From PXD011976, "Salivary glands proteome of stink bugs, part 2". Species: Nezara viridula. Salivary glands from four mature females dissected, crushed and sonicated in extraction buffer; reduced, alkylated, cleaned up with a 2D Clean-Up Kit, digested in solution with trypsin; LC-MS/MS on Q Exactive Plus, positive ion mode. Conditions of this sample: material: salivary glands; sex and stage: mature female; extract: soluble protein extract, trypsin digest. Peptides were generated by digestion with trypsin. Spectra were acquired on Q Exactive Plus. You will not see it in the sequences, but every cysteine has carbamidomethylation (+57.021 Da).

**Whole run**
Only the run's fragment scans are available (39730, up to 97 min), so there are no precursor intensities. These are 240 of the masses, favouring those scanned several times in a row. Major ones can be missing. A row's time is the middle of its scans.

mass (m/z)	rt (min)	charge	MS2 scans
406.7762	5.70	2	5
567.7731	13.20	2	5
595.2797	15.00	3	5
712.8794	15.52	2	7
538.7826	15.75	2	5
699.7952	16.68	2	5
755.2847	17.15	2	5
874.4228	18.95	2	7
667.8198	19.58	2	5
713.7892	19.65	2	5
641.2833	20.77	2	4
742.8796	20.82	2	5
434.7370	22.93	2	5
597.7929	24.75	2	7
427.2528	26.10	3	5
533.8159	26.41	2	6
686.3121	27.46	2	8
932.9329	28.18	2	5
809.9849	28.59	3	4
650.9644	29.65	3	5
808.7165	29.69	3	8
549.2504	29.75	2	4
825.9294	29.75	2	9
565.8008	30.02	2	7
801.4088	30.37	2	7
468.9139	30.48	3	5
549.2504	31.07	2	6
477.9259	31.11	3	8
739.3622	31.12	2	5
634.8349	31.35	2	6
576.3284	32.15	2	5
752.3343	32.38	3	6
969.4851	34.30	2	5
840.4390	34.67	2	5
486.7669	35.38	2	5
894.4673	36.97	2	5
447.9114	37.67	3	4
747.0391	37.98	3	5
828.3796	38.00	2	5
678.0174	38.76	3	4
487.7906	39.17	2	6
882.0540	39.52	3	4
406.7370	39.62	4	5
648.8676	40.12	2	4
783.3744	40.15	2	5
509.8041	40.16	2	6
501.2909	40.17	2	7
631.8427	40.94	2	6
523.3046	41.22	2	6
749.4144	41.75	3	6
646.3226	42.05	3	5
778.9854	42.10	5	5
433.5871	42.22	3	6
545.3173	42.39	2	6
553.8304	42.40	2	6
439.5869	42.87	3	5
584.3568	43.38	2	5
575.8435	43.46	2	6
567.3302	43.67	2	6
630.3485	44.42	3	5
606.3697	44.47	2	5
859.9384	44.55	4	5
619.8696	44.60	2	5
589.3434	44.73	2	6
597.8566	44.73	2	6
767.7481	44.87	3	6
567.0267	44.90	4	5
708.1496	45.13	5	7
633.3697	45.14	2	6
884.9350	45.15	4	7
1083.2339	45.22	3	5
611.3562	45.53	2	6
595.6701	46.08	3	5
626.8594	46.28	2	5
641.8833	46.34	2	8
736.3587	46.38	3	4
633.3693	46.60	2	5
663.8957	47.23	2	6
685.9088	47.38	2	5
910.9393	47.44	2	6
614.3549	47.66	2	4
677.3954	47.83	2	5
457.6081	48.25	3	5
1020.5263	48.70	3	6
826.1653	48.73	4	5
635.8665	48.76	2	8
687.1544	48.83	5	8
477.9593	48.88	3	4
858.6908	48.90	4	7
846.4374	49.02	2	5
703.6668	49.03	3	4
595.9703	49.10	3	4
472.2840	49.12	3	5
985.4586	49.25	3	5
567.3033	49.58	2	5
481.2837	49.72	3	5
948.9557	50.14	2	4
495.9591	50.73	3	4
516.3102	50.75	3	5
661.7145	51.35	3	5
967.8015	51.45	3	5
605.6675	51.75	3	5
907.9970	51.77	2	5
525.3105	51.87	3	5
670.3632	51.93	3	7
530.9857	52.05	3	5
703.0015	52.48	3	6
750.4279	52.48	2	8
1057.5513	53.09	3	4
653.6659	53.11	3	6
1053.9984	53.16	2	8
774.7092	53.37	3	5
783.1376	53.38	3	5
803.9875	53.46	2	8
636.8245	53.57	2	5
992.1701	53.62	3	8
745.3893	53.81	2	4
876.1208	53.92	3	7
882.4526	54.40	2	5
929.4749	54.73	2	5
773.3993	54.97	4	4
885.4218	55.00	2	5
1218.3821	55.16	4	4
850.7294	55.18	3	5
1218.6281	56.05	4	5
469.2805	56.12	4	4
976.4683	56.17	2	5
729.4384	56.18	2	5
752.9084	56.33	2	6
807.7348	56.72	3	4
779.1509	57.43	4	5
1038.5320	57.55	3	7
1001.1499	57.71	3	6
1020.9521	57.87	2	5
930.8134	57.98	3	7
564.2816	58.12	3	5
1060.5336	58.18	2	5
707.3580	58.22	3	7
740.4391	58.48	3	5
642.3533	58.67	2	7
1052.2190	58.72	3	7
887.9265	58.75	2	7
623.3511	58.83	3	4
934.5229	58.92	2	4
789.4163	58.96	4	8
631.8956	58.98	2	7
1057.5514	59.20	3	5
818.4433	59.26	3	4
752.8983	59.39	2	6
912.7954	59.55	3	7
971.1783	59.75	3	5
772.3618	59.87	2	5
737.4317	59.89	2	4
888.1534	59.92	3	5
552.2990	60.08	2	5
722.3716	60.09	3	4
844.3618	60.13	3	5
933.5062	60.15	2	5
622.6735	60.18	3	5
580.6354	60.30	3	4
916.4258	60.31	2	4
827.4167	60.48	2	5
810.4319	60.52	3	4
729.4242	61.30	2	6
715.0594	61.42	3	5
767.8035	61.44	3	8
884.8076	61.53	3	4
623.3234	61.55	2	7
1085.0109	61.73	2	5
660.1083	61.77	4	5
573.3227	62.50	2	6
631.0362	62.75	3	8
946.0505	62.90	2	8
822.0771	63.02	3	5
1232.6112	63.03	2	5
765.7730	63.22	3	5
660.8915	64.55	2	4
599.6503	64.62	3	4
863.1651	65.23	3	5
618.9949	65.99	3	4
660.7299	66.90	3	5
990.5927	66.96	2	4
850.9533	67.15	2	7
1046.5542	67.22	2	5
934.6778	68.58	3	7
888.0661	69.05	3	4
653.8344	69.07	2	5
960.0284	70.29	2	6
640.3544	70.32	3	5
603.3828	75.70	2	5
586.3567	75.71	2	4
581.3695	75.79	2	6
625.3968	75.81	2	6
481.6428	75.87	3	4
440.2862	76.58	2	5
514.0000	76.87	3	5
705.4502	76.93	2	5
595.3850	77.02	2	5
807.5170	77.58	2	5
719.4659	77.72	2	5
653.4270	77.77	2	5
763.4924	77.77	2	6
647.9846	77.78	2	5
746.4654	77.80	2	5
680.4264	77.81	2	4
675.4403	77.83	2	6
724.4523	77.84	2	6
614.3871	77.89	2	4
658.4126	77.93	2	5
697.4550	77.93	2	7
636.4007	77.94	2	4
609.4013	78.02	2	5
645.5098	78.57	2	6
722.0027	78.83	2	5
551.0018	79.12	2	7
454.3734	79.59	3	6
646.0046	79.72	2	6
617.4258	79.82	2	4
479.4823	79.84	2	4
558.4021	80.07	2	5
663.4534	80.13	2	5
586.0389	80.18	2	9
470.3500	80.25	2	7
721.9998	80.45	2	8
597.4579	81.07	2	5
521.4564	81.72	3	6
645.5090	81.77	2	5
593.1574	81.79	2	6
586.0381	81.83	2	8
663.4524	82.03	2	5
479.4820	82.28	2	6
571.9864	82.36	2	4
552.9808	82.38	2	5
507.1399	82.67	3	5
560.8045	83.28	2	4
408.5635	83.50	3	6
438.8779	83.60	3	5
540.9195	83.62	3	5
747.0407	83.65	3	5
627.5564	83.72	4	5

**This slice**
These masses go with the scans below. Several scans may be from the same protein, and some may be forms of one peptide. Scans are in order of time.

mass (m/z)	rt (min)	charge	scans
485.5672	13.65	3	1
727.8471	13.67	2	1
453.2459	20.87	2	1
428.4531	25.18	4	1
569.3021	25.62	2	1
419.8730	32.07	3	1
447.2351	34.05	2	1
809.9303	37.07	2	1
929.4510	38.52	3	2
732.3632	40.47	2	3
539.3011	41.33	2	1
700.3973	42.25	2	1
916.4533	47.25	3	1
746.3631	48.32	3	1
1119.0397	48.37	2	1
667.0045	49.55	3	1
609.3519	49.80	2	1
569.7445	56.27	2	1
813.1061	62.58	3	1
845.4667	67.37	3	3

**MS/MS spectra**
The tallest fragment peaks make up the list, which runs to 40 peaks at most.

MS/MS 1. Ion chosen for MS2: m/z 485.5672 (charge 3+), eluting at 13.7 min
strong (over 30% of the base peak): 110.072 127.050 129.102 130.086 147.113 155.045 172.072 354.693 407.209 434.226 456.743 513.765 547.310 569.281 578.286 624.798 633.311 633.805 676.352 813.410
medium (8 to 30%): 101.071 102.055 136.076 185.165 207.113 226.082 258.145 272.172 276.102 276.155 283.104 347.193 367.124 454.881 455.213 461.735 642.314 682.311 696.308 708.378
Best match: GNQENVHELSAEK
Posterior probability: 0.99
Protein: Phosphatidylinositol transfer protein N-terminal domain-containing protein (NEZAVI_LOCUS28, A0A9P0DYD7)
Peak assignments:
mz,ion
101.07,imm Q
102.06,imm E
110.07,imm H
129.10,y1-H2O+
130.09,y1-NH3+
147.11,y1+
155.05,b2-NH3+
172.07,b2+
258.15,y2-H2O+
276.16,y2+
283.10,b3-NH3+
347.19,y3+
407.21,y7++
434.23,y4+
456.74,y8++
513.77,y9++
547.31,y5+
569.28,y10-H2O++
578.29,y10++
633.31,y11-H2O++
633.81,y11-NH3++
642.31,y11++
676.35,y6+
813.41,y7+

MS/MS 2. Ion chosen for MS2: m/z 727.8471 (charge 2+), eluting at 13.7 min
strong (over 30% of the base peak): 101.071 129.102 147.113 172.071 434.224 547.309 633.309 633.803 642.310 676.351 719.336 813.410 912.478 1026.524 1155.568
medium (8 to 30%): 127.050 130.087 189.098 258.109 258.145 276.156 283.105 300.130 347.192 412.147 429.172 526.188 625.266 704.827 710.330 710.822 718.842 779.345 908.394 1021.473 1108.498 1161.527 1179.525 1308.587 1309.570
Same neutral mass as scan 1, in a different charge state and at about the same time. Recurring here: scan 1's y1+, y2+, y3+, y4+, y5+, y6+, y7+ and y11++.
Best match: GNQENVHELSAEK
Posterior probability: 0.99
Protein: Phosphatidylinositol transfer protein N-terminal domain-containing protein (NEZAVI_LOCUS28, A0A9P0DYD7)
Peak assignments:
mz,ion
101.07,imm Q
129.10,y1-H2O+
130.09,y1-NH3+
147.11,y1+
172.07,b2+
258.11,internal-QE
258.15,y2-H2O+
276.16,y2+
283.11,b3-NH3+
300.13,b3+
347.19,y3+
412.15,b4-NH3+
429.17,b4+
434.22,y4+
526.19,b5-NH3+
547.31,y5+
625.27,b6-NH3+
633.31,y11-H2O++
633.80,y11-NH3++
642.31,y11++
676.35,y6+
718.84,parent-H2O++
719.34,parent-NH3++
779.35,b7+
813.41,y7+
908.39,b8+
912.48,y8+
1021.47,b9+
1026.52,y9+
1108.50,b10+
1155.57,y10+
1161.53,b11-H2O+
1179.53,b11+
1308.59,b12+

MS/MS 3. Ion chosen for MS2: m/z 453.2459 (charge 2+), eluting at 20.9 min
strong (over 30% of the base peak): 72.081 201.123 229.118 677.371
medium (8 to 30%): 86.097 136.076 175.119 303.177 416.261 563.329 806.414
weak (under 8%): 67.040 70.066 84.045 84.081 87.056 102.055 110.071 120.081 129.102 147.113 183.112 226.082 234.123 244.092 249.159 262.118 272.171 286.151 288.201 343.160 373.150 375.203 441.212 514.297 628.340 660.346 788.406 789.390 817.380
Best match: VENFIQR
Posterior probability: 0.99
Protein: Phosphatidylinositol transfer protein N-terminal domain-containing protein (NEZAVI_LOCUS28, A0A9P0DYD7)
Peak assignments:
mz,ion
72.08,imm V
84.05,imm E-H2O
86.10,imm L/I
87.06,imm N
102.06,imm E
120.08,imm F
175.12,y1+
201.12,a2+
226.08,internal-EN-H2O
229.12,b2+
234.12,internal-NF-CO
244.09,internal-EN
262.12,internal-NF
286.15,y2-NH3+
303.18,y2+
343.16,b3+
375.20,internal-NFI
416.26,y3+
563.33,y4+
660.35,y5-NH3+
677.37,y5+
788.41,y6-H2O+
789.39,y6-NH3+
806.41,y6+

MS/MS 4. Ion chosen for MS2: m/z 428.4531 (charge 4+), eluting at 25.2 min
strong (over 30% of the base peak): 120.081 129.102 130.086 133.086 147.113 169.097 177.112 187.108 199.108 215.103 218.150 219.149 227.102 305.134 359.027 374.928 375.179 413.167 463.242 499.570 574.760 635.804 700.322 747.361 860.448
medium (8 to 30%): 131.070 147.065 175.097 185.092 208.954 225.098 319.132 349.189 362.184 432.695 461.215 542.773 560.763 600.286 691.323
Best match: VDPEADSHLNFHMAK
Posterior probability: 0.99
Protein: VOC domain-containing protein (NEZAVI_LOCUS11840, A0A9P0HK39)
Peak assignments:
mz,ion
120.08,imm F
129.10,y1-H2O+
130.09,y1-NH3+
147.11,y1+
175.10,y3++
187.11,a2+
199.11,internal-PE-CO
215.10,b2+
218.15,y2+
225.10,internal-SH
227.10,internal-PE
349.19,y3+
362.18,y9+++
374.93,y13++++
375.18,y13++++ isotope
413.17,internal-DPEA
499.57,y13+++
542.77,y9++
600.29,y10++
635.80,y11++
691.32,y12-H2O++
700.32,y12++
747.36,y6+
860.45,y7+

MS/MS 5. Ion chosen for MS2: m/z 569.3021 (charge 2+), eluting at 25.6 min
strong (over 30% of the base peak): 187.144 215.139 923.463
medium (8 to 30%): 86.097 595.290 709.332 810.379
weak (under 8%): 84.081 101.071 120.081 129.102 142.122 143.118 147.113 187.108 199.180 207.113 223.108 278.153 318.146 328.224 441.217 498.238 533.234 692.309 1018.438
Best match: TIITNPGYMK
Posterior probability: 0.99
Protein: Phosphatidylinositol transfer protein N-terminal domain-containing protein (NEZAVI_LOCUS28, A0A9P0DYD7)
Peak assignments:
mz,ion
84.08,imm K-NH3
86.10,imm L/I
129.10,y1-H2O+
147.11,y1+
187.14,a2+
215.14,b2+
278.15,y2+
318.15,internal-PGY
328.22,b3+
441.22,y3+
498.24,y4+
595.29,y5+
692.31,y6-NH3+
709.33,y6+
810.38,y7+
923.46,y8+

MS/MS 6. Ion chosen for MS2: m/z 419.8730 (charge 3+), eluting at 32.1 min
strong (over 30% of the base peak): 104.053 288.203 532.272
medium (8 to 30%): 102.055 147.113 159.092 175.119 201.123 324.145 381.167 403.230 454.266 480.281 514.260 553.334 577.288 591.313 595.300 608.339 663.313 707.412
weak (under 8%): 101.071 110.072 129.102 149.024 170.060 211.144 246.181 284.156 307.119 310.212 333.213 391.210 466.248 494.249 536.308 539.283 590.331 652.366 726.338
Best match: WHGLTMEDIR
Posterior probability: 0.99
Protein: Phosphatidylinositol transfer protein N-terminal domain-containing protein (NEZAVI_LOCUS28, A0A9P0DYD7)
Peak assignments:
mz,ion
102.06,imm E
104.05,imm M
110.07,imm H
159.09,imm W
175.12,y1+
288.20,y2+
324.15,b2+
381.17,b3+
403.23,y3+
494.25,b4+
514.26,y4-H2O+
532.27,y4+
577.29,b5-H2O+
595.30,b5+
663.31,y5+
726.34,b6+
Probably co-isolated: DKPLVVQFSVK (3+), giving y1+ 147.11, y2+ 246.18, y3+ 333.21, b4+ 454.27, y4+ 480.28, b5+ 553.33, y5+ 608.34, y6+ 707.41

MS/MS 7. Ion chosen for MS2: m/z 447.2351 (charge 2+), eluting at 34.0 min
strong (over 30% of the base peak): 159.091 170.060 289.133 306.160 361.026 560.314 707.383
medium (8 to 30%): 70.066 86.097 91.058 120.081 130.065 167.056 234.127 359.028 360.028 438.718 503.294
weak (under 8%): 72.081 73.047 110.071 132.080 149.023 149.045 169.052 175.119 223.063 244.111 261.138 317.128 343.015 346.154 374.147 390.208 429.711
Best match: WFGLQSR
Posterior probability: 0.99
Protein: Phosphatidylinositol transfer protein N-terminal domain-containing protein (NEZAVI_LOCUS28, A0A9P0DYD7)
Peak assignments:
mz,ion
86.10,imm L/I
120.08,imm F
159.09,imm W
175.12,y1+
306.16,a2+
390.21,y3+
438.72,parent-NH3++
503.29,y4+
560.31,y5+
707.38,y6+

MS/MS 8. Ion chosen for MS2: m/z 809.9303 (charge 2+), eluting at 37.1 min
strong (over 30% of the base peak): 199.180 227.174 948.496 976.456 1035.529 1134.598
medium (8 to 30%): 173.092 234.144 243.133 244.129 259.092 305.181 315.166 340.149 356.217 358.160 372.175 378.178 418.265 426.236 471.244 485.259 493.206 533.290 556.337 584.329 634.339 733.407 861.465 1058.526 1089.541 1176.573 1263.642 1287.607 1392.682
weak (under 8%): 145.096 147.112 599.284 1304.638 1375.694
Best match: LLEEVSSQVTDLASK
Posterior probability: 0.99
Protein: Arf-GAP domain-containing protein (NEZAVI_LOCUS6841, A0A9P0H7R1)
Peak assignments:
mz,ion
147.11,y1+
199.18,a2+
227.17,b2+
234.14,y2+
243.13,internal-LE
259.09,internal-EE
305.18,y3+
340.15,internal-EEV-H2O
356.22,b3+
358.16,internal-EEV
372.18,internal-LEE
418.27,y4+
471.24,internal-LEEV
485.26,b4+
533.29,y5+
556.34,a5+
584.33,b5+
634.34,y6+
733.41,y7+
861.47,y8+
948.50,y9+
1035.53,y10+
1134.60,y11+
1263.64,y12+
1392.68,y13+
Probably co-isolated: TAAAQSLPCLLDCAK (2+), giving b2+ 173.09, b3+ 244.13, b4+ 315.17, y3+ 378.18, y4+ 493.21, y8+ 976.46, y9+ 1089.54, y10+ 1176.57, y11+ 1304.64

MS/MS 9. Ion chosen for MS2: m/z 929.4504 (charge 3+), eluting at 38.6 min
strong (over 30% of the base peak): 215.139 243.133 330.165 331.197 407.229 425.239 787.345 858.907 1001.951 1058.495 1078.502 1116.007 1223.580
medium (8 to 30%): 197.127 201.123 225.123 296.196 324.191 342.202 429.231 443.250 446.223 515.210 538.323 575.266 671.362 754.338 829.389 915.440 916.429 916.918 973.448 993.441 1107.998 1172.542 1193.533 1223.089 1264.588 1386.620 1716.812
Best match: EIVTIDIGNDPINQADYKPDEDPSK
Posterior probability: 0.99
Protein: Phosphatidylinositol transfer protein N-terminal domain-containing protein (NEZAVI_LOCUS28, A0A9P0DYD7)
Peak assignments:
mz,ion
201.12,internal-VT
215.14,a2+
225.12,b2-H2O+
243.13,b2+
324.19,b3-H2O+
330.17,internal-TID
331.20,y3+
342.20,b3+
425.24,b4-H2O+
429.23,internal-VTID
443.25,b4+
446.22,y4+
538.32,b5-H2O+
575.27,y5+
671.36,b6+
787.35,y7+
858.91,y15++
915.44,y8+
916.43,y16++
973.45,y17++
993.44,y18-NH3++
1001.95,y18++
1058.50,y19++
1078.50,y9+
1116.01,y20++
1172.54,y21++
1193.53,y10+
1716.81,y15+

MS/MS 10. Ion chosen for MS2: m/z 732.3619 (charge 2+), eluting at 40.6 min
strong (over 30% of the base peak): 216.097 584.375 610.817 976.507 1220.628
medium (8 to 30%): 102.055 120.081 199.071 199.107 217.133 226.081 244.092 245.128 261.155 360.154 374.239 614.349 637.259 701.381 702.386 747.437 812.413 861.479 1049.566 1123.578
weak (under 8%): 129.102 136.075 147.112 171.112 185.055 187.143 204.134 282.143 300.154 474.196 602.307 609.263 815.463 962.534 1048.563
Best match: NEPFDNYPLLGGK
Posterior probability: 0.99
Protein: Phosphatidylinositol transfer protein N-terminal domain-containing protein (NEZAVI_LOCUS28, A0A9P0DYD7)
Peak assignments:
mz,ion
102.06,imm E
120.08,imm F
129.10,y1-H2O+
136.08,imm Y
147.11,y1+
171.11,internal-LG
204.13,y2+
216.10,a2+
217.13,internal-PF-CO
226.08,b2-H2O+
244.09,b2+
245.13,internal-PF
261.16,y3+
360.15,internal-PFD
374.24,y4+
474.20,internal-PFDN
584.38,y6+
602.31,y11-NH3++
610.82,y11++
637.26,internal-PFDNY
747.44,y7+
861.48,y8+
976.51,y9+
1123.58,y10+
1220.63,y11+

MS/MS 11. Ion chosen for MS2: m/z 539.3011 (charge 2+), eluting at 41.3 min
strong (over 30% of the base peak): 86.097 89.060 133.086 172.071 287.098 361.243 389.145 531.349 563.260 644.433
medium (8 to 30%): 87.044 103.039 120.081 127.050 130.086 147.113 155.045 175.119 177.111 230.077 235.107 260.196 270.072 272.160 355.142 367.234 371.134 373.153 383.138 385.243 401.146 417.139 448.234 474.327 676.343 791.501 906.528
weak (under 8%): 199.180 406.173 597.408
Best match: GNDFLGITIK
Posterior probability: 0.99
Protein: VOC domain-containing protein (NEZAVI_LOCUS11840, A0A9P0HK39)
Peak assignments:
mz,ion
86.10,imm L/I
120.08,imm F
130.09,y1-NH3+
147.11,y1+
155.05,b2-NH3+
172.07,b2+
230.08,internal-ND
260.20,y2+
270.07,b3-NH3+
272.16,internal-GIT
287.10,b3+
361.24,y3+
385.24,internal-LGIT
417.14,b4-NH3+
474.33,y4+
531.35,y5+
644.43,y6+
791.50,y7+
906.53,y8+

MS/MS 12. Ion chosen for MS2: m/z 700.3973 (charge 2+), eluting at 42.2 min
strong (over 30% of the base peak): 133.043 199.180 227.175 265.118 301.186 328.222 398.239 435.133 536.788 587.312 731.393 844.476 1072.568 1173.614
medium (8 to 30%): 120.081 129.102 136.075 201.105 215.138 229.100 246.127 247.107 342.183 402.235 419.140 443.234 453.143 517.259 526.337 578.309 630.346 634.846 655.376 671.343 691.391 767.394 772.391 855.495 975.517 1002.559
Best match: ILTPMITLDTPGK
Posterior probability: 0.99
Protein: VOC domain-containing protein (NEZAVI_LOCUS11840, A0A9P0HK39)
Peak assignments:
mz,ion
129.10,y1-H2O+
199.18,a2+
201.11,internal-PM-CO
215.14,internal-LT
227.18,b2+
229.10,internal-PM
301.19,y3+
328.22,b3+
342.18,internal-PMI
402.24,y4+
443.23,internal-LTPM
517.26,y5+
536.79,y10++
578.31,y11-H2O++
587.31,y11++
630.35,y6+
634.85,y12-H2O++
671.34,internal-PMITLD
691.39,parent-H2O++
731.39,y7+
844.48,y8+
975.52,y9+
1072.57,y10+
1173.61,y11+
Probably co-isolated: EYCITSDDIFSLEKPPGK (3+), giving y4+ 398.24, b3+ 453.14, y5+ 526.34, y6+ 655.38, y8+ 855.50, y9+ 1002.56

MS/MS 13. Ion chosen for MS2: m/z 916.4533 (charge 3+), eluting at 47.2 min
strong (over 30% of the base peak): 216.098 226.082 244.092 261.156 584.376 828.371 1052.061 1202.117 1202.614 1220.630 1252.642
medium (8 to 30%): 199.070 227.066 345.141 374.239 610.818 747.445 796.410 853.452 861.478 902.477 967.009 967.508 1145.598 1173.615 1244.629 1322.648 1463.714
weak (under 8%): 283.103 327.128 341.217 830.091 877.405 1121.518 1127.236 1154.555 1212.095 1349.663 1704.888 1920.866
Against scan 10, this peptide measures about 1283.63 Da heavier. Shared peaks include that scan's b2+, y3+, y4+, y6+, y7+, y8+, y11+ and y11++.
Best match: NETGGGEGIEVLKNEPFDNYPLLGGK
Posterior probability: 0.99
Protein: Phosphatidylinositol transfer protein N-terminal domain-containing protein (NEZAVI_LOCUS28, A0A9P0DYD7)
Peak assignments:
mz,ion
216.10,a2+
226.08,b2-H2O+
227.07,b2-NH3+
244.09,b2+
261.16,y3+
327.13,b3-H2O+
341.22,internal-LLGG
345.14,b3+
374.24,y4+
584.38,y6+
610.82,y11++
747.45,y7+
796.41,y14++
861.48,y8+
902.48,y16++
967.01,y17++
967.51,y17++ isotope
1052.06,y19++
1173.62,y22++
1202.12,y23++
1202.61,y11-H2O+
1220.63,y11+
1252.64,y24++
1349.66,y12+
1463.71,y13+
1704.89,y15+

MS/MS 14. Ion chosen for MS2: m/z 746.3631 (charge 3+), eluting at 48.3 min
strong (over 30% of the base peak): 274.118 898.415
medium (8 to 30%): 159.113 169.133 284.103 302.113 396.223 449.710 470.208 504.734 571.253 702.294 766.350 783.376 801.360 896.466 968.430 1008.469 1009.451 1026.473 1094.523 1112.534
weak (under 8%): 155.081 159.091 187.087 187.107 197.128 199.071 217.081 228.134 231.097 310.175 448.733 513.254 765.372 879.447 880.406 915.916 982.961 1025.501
Best match: GPLQSNWIESVQPVMTCYK
Posterior probability: 0.99
Protein: Phosphatidylinositol transfer protein N-terminal domain-containing protein (NEZAVI_LOCUS28, A0A9P0DYD7)
Peak assignments:
mz,ion
155.08,b2+
159.09,imm W
159.11,internal-SV-CO
169.13,internal-PV-CO
187.11,internal-SV
197.13,internal-PV
199.07,internal-ES-H2O
217.08,internal-ES
228.13,internal-VQ
310.18,y2+
396.22,b4+
449.71,y7++
470.21,y3+
504.73,y8-H2O++
571.25,y4+
702.29,y5+
765.37,b7-H2O+
766.35,b7-NH3+
783.38,b7+
801.36,y6+
880.41,y7-H2O+
896.47,b8+
898.42,y7+
1008.47,b9-NH3+
1009.45,y8-NH3+
1025.50,b9+
1026.47,y8+
1094.52,b10-H2O+
1112.53,b10+

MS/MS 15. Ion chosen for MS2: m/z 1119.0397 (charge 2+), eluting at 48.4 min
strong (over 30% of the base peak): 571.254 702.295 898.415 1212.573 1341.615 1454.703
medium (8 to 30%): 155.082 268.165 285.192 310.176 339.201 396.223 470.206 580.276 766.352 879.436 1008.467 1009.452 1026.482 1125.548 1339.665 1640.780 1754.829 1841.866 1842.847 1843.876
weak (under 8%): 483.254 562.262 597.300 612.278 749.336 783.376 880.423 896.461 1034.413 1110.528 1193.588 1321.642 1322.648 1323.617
Same neutral mass as scan 14, in a different charge state and at about the same time. Shared peaks include scan 14's b7+, b8+, y2+, y3+, y4+, y5+, y7+ and y8+.
Best match: GPLQSNWIESVQPVMTCYK
Posterior probability: 0.99
Protein: Phosphatidylinositol transfer protein N-terminal domain-containing protein (NEZAVI_LOCUS28, A0A9P0DYD7)
Peak assignments:
mz,ion
155.08,b2+
268.17,b3+
310.18,y2+
339.20,internal-PLQ
396.22,b4+
470.21,y3+
483.25,b5+
571.25,y4+
580.28,b6-NH3+
597.30,b6+
702.30,y5+
766.35,b7-NH3+
783.38,b7+
879.44,b8-NH3+
896.46,b8+
898.42,y7+
1009.45,y8-NH3+
1026.48,y8+
1110.53,parent-NH3++
1125.55,y9+
1193.59,b11-H2O+
1212.57,y10+
1321.64,b12-H2O+
1322.65,b12-NH3+
1323.62,y11-H2O+
1339.67,b12+
1341.62,y11+
1454.70,y12+
1640.78,y13+
1754.83,y14+
1841.87,y15+

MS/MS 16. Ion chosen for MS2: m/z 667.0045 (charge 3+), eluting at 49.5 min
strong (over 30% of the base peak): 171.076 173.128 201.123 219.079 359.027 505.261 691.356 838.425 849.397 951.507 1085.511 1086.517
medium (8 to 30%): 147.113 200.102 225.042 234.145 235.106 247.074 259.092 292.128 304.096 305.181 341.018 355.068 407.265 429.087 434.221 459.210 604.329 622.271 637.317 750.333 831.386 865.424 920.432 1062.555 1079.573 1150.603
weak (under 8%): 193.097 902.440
Best match: TVEEYQVAQLFSVAEASK
Posterior probability: 0.99
Protein: Phosphatidylinositol transfer protein N-terminal domain-containing protein (NEZAVI_LOCUS28, A0A9P0DYD7)
Peak assignments:
mz,ion
147.11,y1+
173.13,a2+
200.10,internal-AQ
201.12,b2+
234.15,y2+
235.11,internal-FS
259.09,internal-EE
292.13,internal-YQ
305.18,y3+
434.22,y4+
459.21,b4+
505.26,y5+
604.33,y6+
622.27,b5+
691.36,y7+
750.33,b6+
831.39,b7-H2O+
838.43,y8+
849.40,b7+
920.43,b8+
951.51,y9+
1062.56,y10-NH3+
1079.57,y10+
1150.60,y11+

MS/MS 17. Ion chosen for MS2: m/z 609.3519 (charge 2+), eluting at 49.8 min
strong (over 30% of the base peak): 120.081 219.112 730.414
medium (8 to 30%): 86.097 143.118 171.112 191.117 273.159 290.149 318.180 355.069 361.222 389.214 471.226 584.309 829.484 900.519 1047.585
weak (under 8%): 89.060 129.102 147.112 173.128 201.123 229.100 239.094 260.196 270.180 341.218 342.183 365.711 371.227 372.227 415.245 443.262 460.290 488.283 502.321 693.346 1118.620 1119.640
Best match: VAFAVPMIELK
Posterior probability: 0.99
Protein: VOC domain-containing protein (NEZAVI_LOCUS11840, A0A9P0HK39)
Peak assignments:
mz,ion
86.10,imm L/I
120.08,imm F
129.10,y1-H2O+
143.12,a2+
147.11,y1+
171.11,b2+
191.12,internal-AF-CO
219.11,internal-AF
229.10,internal-PM
260.20,y2+
290.15,internal-AFA
318.18,b3+
342.18,internal-PMI
361.22,a4+
365.71,y6++
371.23,y3-H2O+
389.21,b4+
415.25,y7++
460.29,a5+
471.23,internal-PMIE
488.28,b5+
502.32,y4+
584.31,internal-PMIEL
730.41,y6+
829.48,y7+
900.52,y8+
1047.59,y9+
1118.62,y10+

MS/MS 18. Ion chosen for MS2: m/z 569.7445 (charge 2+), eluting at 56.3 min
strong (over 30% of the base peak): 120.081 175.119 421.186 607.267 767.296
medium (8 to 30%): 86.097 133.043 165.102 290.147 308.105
Best match: [Gln->pyro-Glu]-QLFCWMDR
Posterior probability: 0.99
Protein: Phosphatidylinositol transfer protein N-terminal domain-containing protein (NEZAVI_LOCUS28, A0A9P0DYD7)
Peak assignments:
mz,ion
86.10,imm L/I
120.08,imm F
133.04,imm C(cam)
175.12,y1+
290.15,y2+
308.11,internal-FC
421.19,y3+
607.27,y4+
767.30,y5+

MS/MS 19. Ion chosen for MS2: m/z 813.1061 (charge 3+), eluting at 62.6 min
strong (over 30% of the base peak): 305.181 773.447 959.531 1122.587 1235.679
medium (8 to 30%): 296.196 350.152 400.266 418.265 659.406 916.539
Best match: LSLASTNIESSVLYWNQLLGTK
Posterior probability: 0.90
Protein: VOC domain-containing protein (NEZAVI_LOCUS11840, A0A9P0HK39)
Peak assignments:
mz,ion
296.20,b3-H2O+
305.18,y3+
350.15,internal-YW
418.27,y4+
659.41,y6+
773.45,y7+
959.53,y8+
1122.59,y9+
1235.68,y10+

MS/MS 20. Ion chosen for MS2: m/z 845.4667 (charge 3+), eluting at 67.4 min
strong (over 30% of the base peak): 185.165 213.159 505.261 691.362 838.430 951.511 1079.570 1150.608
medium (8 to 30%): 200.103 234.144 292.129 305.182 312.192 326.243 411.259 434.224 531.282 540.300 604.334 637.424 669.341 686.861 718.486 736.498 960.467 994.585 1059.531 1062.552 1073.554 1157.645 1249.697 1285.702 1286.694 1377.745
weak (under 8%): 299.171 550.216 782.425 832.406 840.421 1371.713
Against scan 16, the neutral mass is about 535.39 Da heavier. Shared peaks include that scan's y4+, y5+, y6+, y7+, y8+, y9+, y10+ and y11+. Shifted by that mass: scan 16's b2+ to 736.50 (b7+ here), b4+ to 994.59 (b9+ here), b5+ to 1157.65 (b10+ here), b6+ to 1285.70 (b11+ here).
Best match: VILPLTVEEYQVAQLFSVAEASK
Posterior probability: 0.99
Protein: Phosphatidylinositol transfer protein N-terminal domain-containing protein (NEZAVI_LOCUS28, A0A9P0DYD7)
Peak assignments:
mz,ion
185.17,a2+
200.10,internal-AQ
213.16,b2+
234.14,y2+
292.13,internal-YQ
299.17,internal-QVA
305.18,y3+
312.19,internal-PLT
326.24,b3+
411.26,internal-PLTV
434.22,y4+
505.26,y5+
531.28,y10-H2O++
540.30,internal-PLTVE
550.22,internal-EEYQ
604.33,y6+
637.42,b6+
669.34,internal-PLTVEE
691.36,y7+
718.49,b7-H2O+
736.50,b7+
838.43,y8+
951.51,y9+
994.59,b9+
1062.55,y10-NH3+
1079.57,y10+
1150.61,y11+
1157.65,b10+
1285.70,b11+
1286.69,b11+ isotope
1377.75,y13+

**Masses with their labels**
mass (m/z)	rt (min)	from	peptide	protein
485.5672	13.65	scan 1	GNQENVHELSAEK	Phosphatidylinositol transfer protein N-terminal domain-containing protein (A0A9P0DYD7)
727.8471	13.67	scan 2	GNQENVHELSAEK	Phosphatidylinositol transfer protein N-terminal domain-containing protein (A0A9P0DYD7)
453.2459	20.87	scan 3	VENFIQR	Phosphatidylinositol transfer protein N-terminal domain-containing protein (A0A9P0DYD7)
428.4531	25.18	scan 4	VDPEADSHLNFHMAK	VOC domain-containing protein (A0A9P0HK39)
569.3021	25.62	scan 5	TIITNPGYMK	Phosphatidylinositol transfer protein N-terminal domain-containing protein (A0A9P0DYD7)
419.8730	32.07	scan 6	WHGLTMEDIR	Phosphatidylinositol transfer protein N-terminal domain-containing protein (A0A9P0DYD7)
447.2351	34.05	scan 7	WFGLQSR	Phosphatidylinositol transfer protein N-terminal domain-containing protein (A0A9P0DYD7)
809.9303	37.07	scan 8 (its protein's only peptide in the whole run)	LLEEVSSQVTDLASK	Arf-GAP domain-containing protein (A0A9P0H7R1) (rests on one peptide)
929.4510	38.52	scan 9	EIVTIDIGNDPINQADYKPDEDPSK	Phosphatidylinositol transfer protein N-terminal domain-containing protein (A0A9P0DYD7)
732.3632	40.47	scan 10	NEPFDNYPLLGGK	Phosphatidylinositol transfer protein N-terminal domain-containing protein (A0A9P0DYD7)
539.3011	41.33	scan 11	GNDFLGITIK	VOC domain-containing protein (A0A9P0HK39)
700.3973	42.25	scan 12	ILTPMITLDTPGK	VOC domain-containing protein (A0A9P0HK39)
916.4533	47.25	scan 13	NETGGGEGIEVLKNEPFDNYPLLGGK	Phosphatidylinositol transfer protein N-terminal domain-containing protein (A0A9P0DYD7)
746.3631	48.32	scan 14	GPLQSNWIESVQPVMTCYK	Phosphatidylinositol transfer protein N-terminal domain-containing protein (A0A9P0DYD7)
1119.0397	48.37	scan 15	GPLQSNWIESVQPVMTCYK	Phosphatidylinositol transfer protein N-terminal domain-containing protein (A0A9P0DYD7)
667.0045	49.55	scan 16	TVEEYQVAQLFSVAEASK	Phosphatidylinositol transfer protein N-terminal domain-containing protein (A0A9P0DYD7)
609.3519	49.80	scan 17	VAFAVPMIELK	VOC domain-containing protein (A0A9P0HK39)
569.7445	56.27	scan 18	[Gln->pyro-Glu]-QLFCWMDR	Phosphatidylinositol transfer protein N-terminal domain-containing protein (A0A9P0DYD7)
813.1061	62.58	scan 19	LSLASTNIESSVLYWNQLLGTK	VOC domain-containing protein (A0A9P0HK39)
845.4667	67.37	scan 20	VILPLTVEEYQVAQLFSVAEASK	Phosphatidylinositol transfer protein N-terminal domain-containing protein (A0A9P0DYD7)

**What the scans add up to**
- Scans 1, 2, 3, 5, 6, 7, 9, 10, 13, 14, 15, 16, 18 and 20: 12 peptides of Phosphatidylinositol transfer protein N-terminal domain-containing protein (NEZAVI_LOCUS28, A0A9P0DYD7). These scans cover residues 40-88, 133-142, 158-170, 175-199, 208-226, 234-247 and 259-276 of its 303 residues.
- Scans 4, 11, 12, 17 and 19: 5 peptides of VOC domain-containing protein (NEZAVI_LOCUS11840, A0A9P0HK39). These scans cover residues 82-91, 140-161, 199-209, 222-234 and 264-278 of its 292 residues.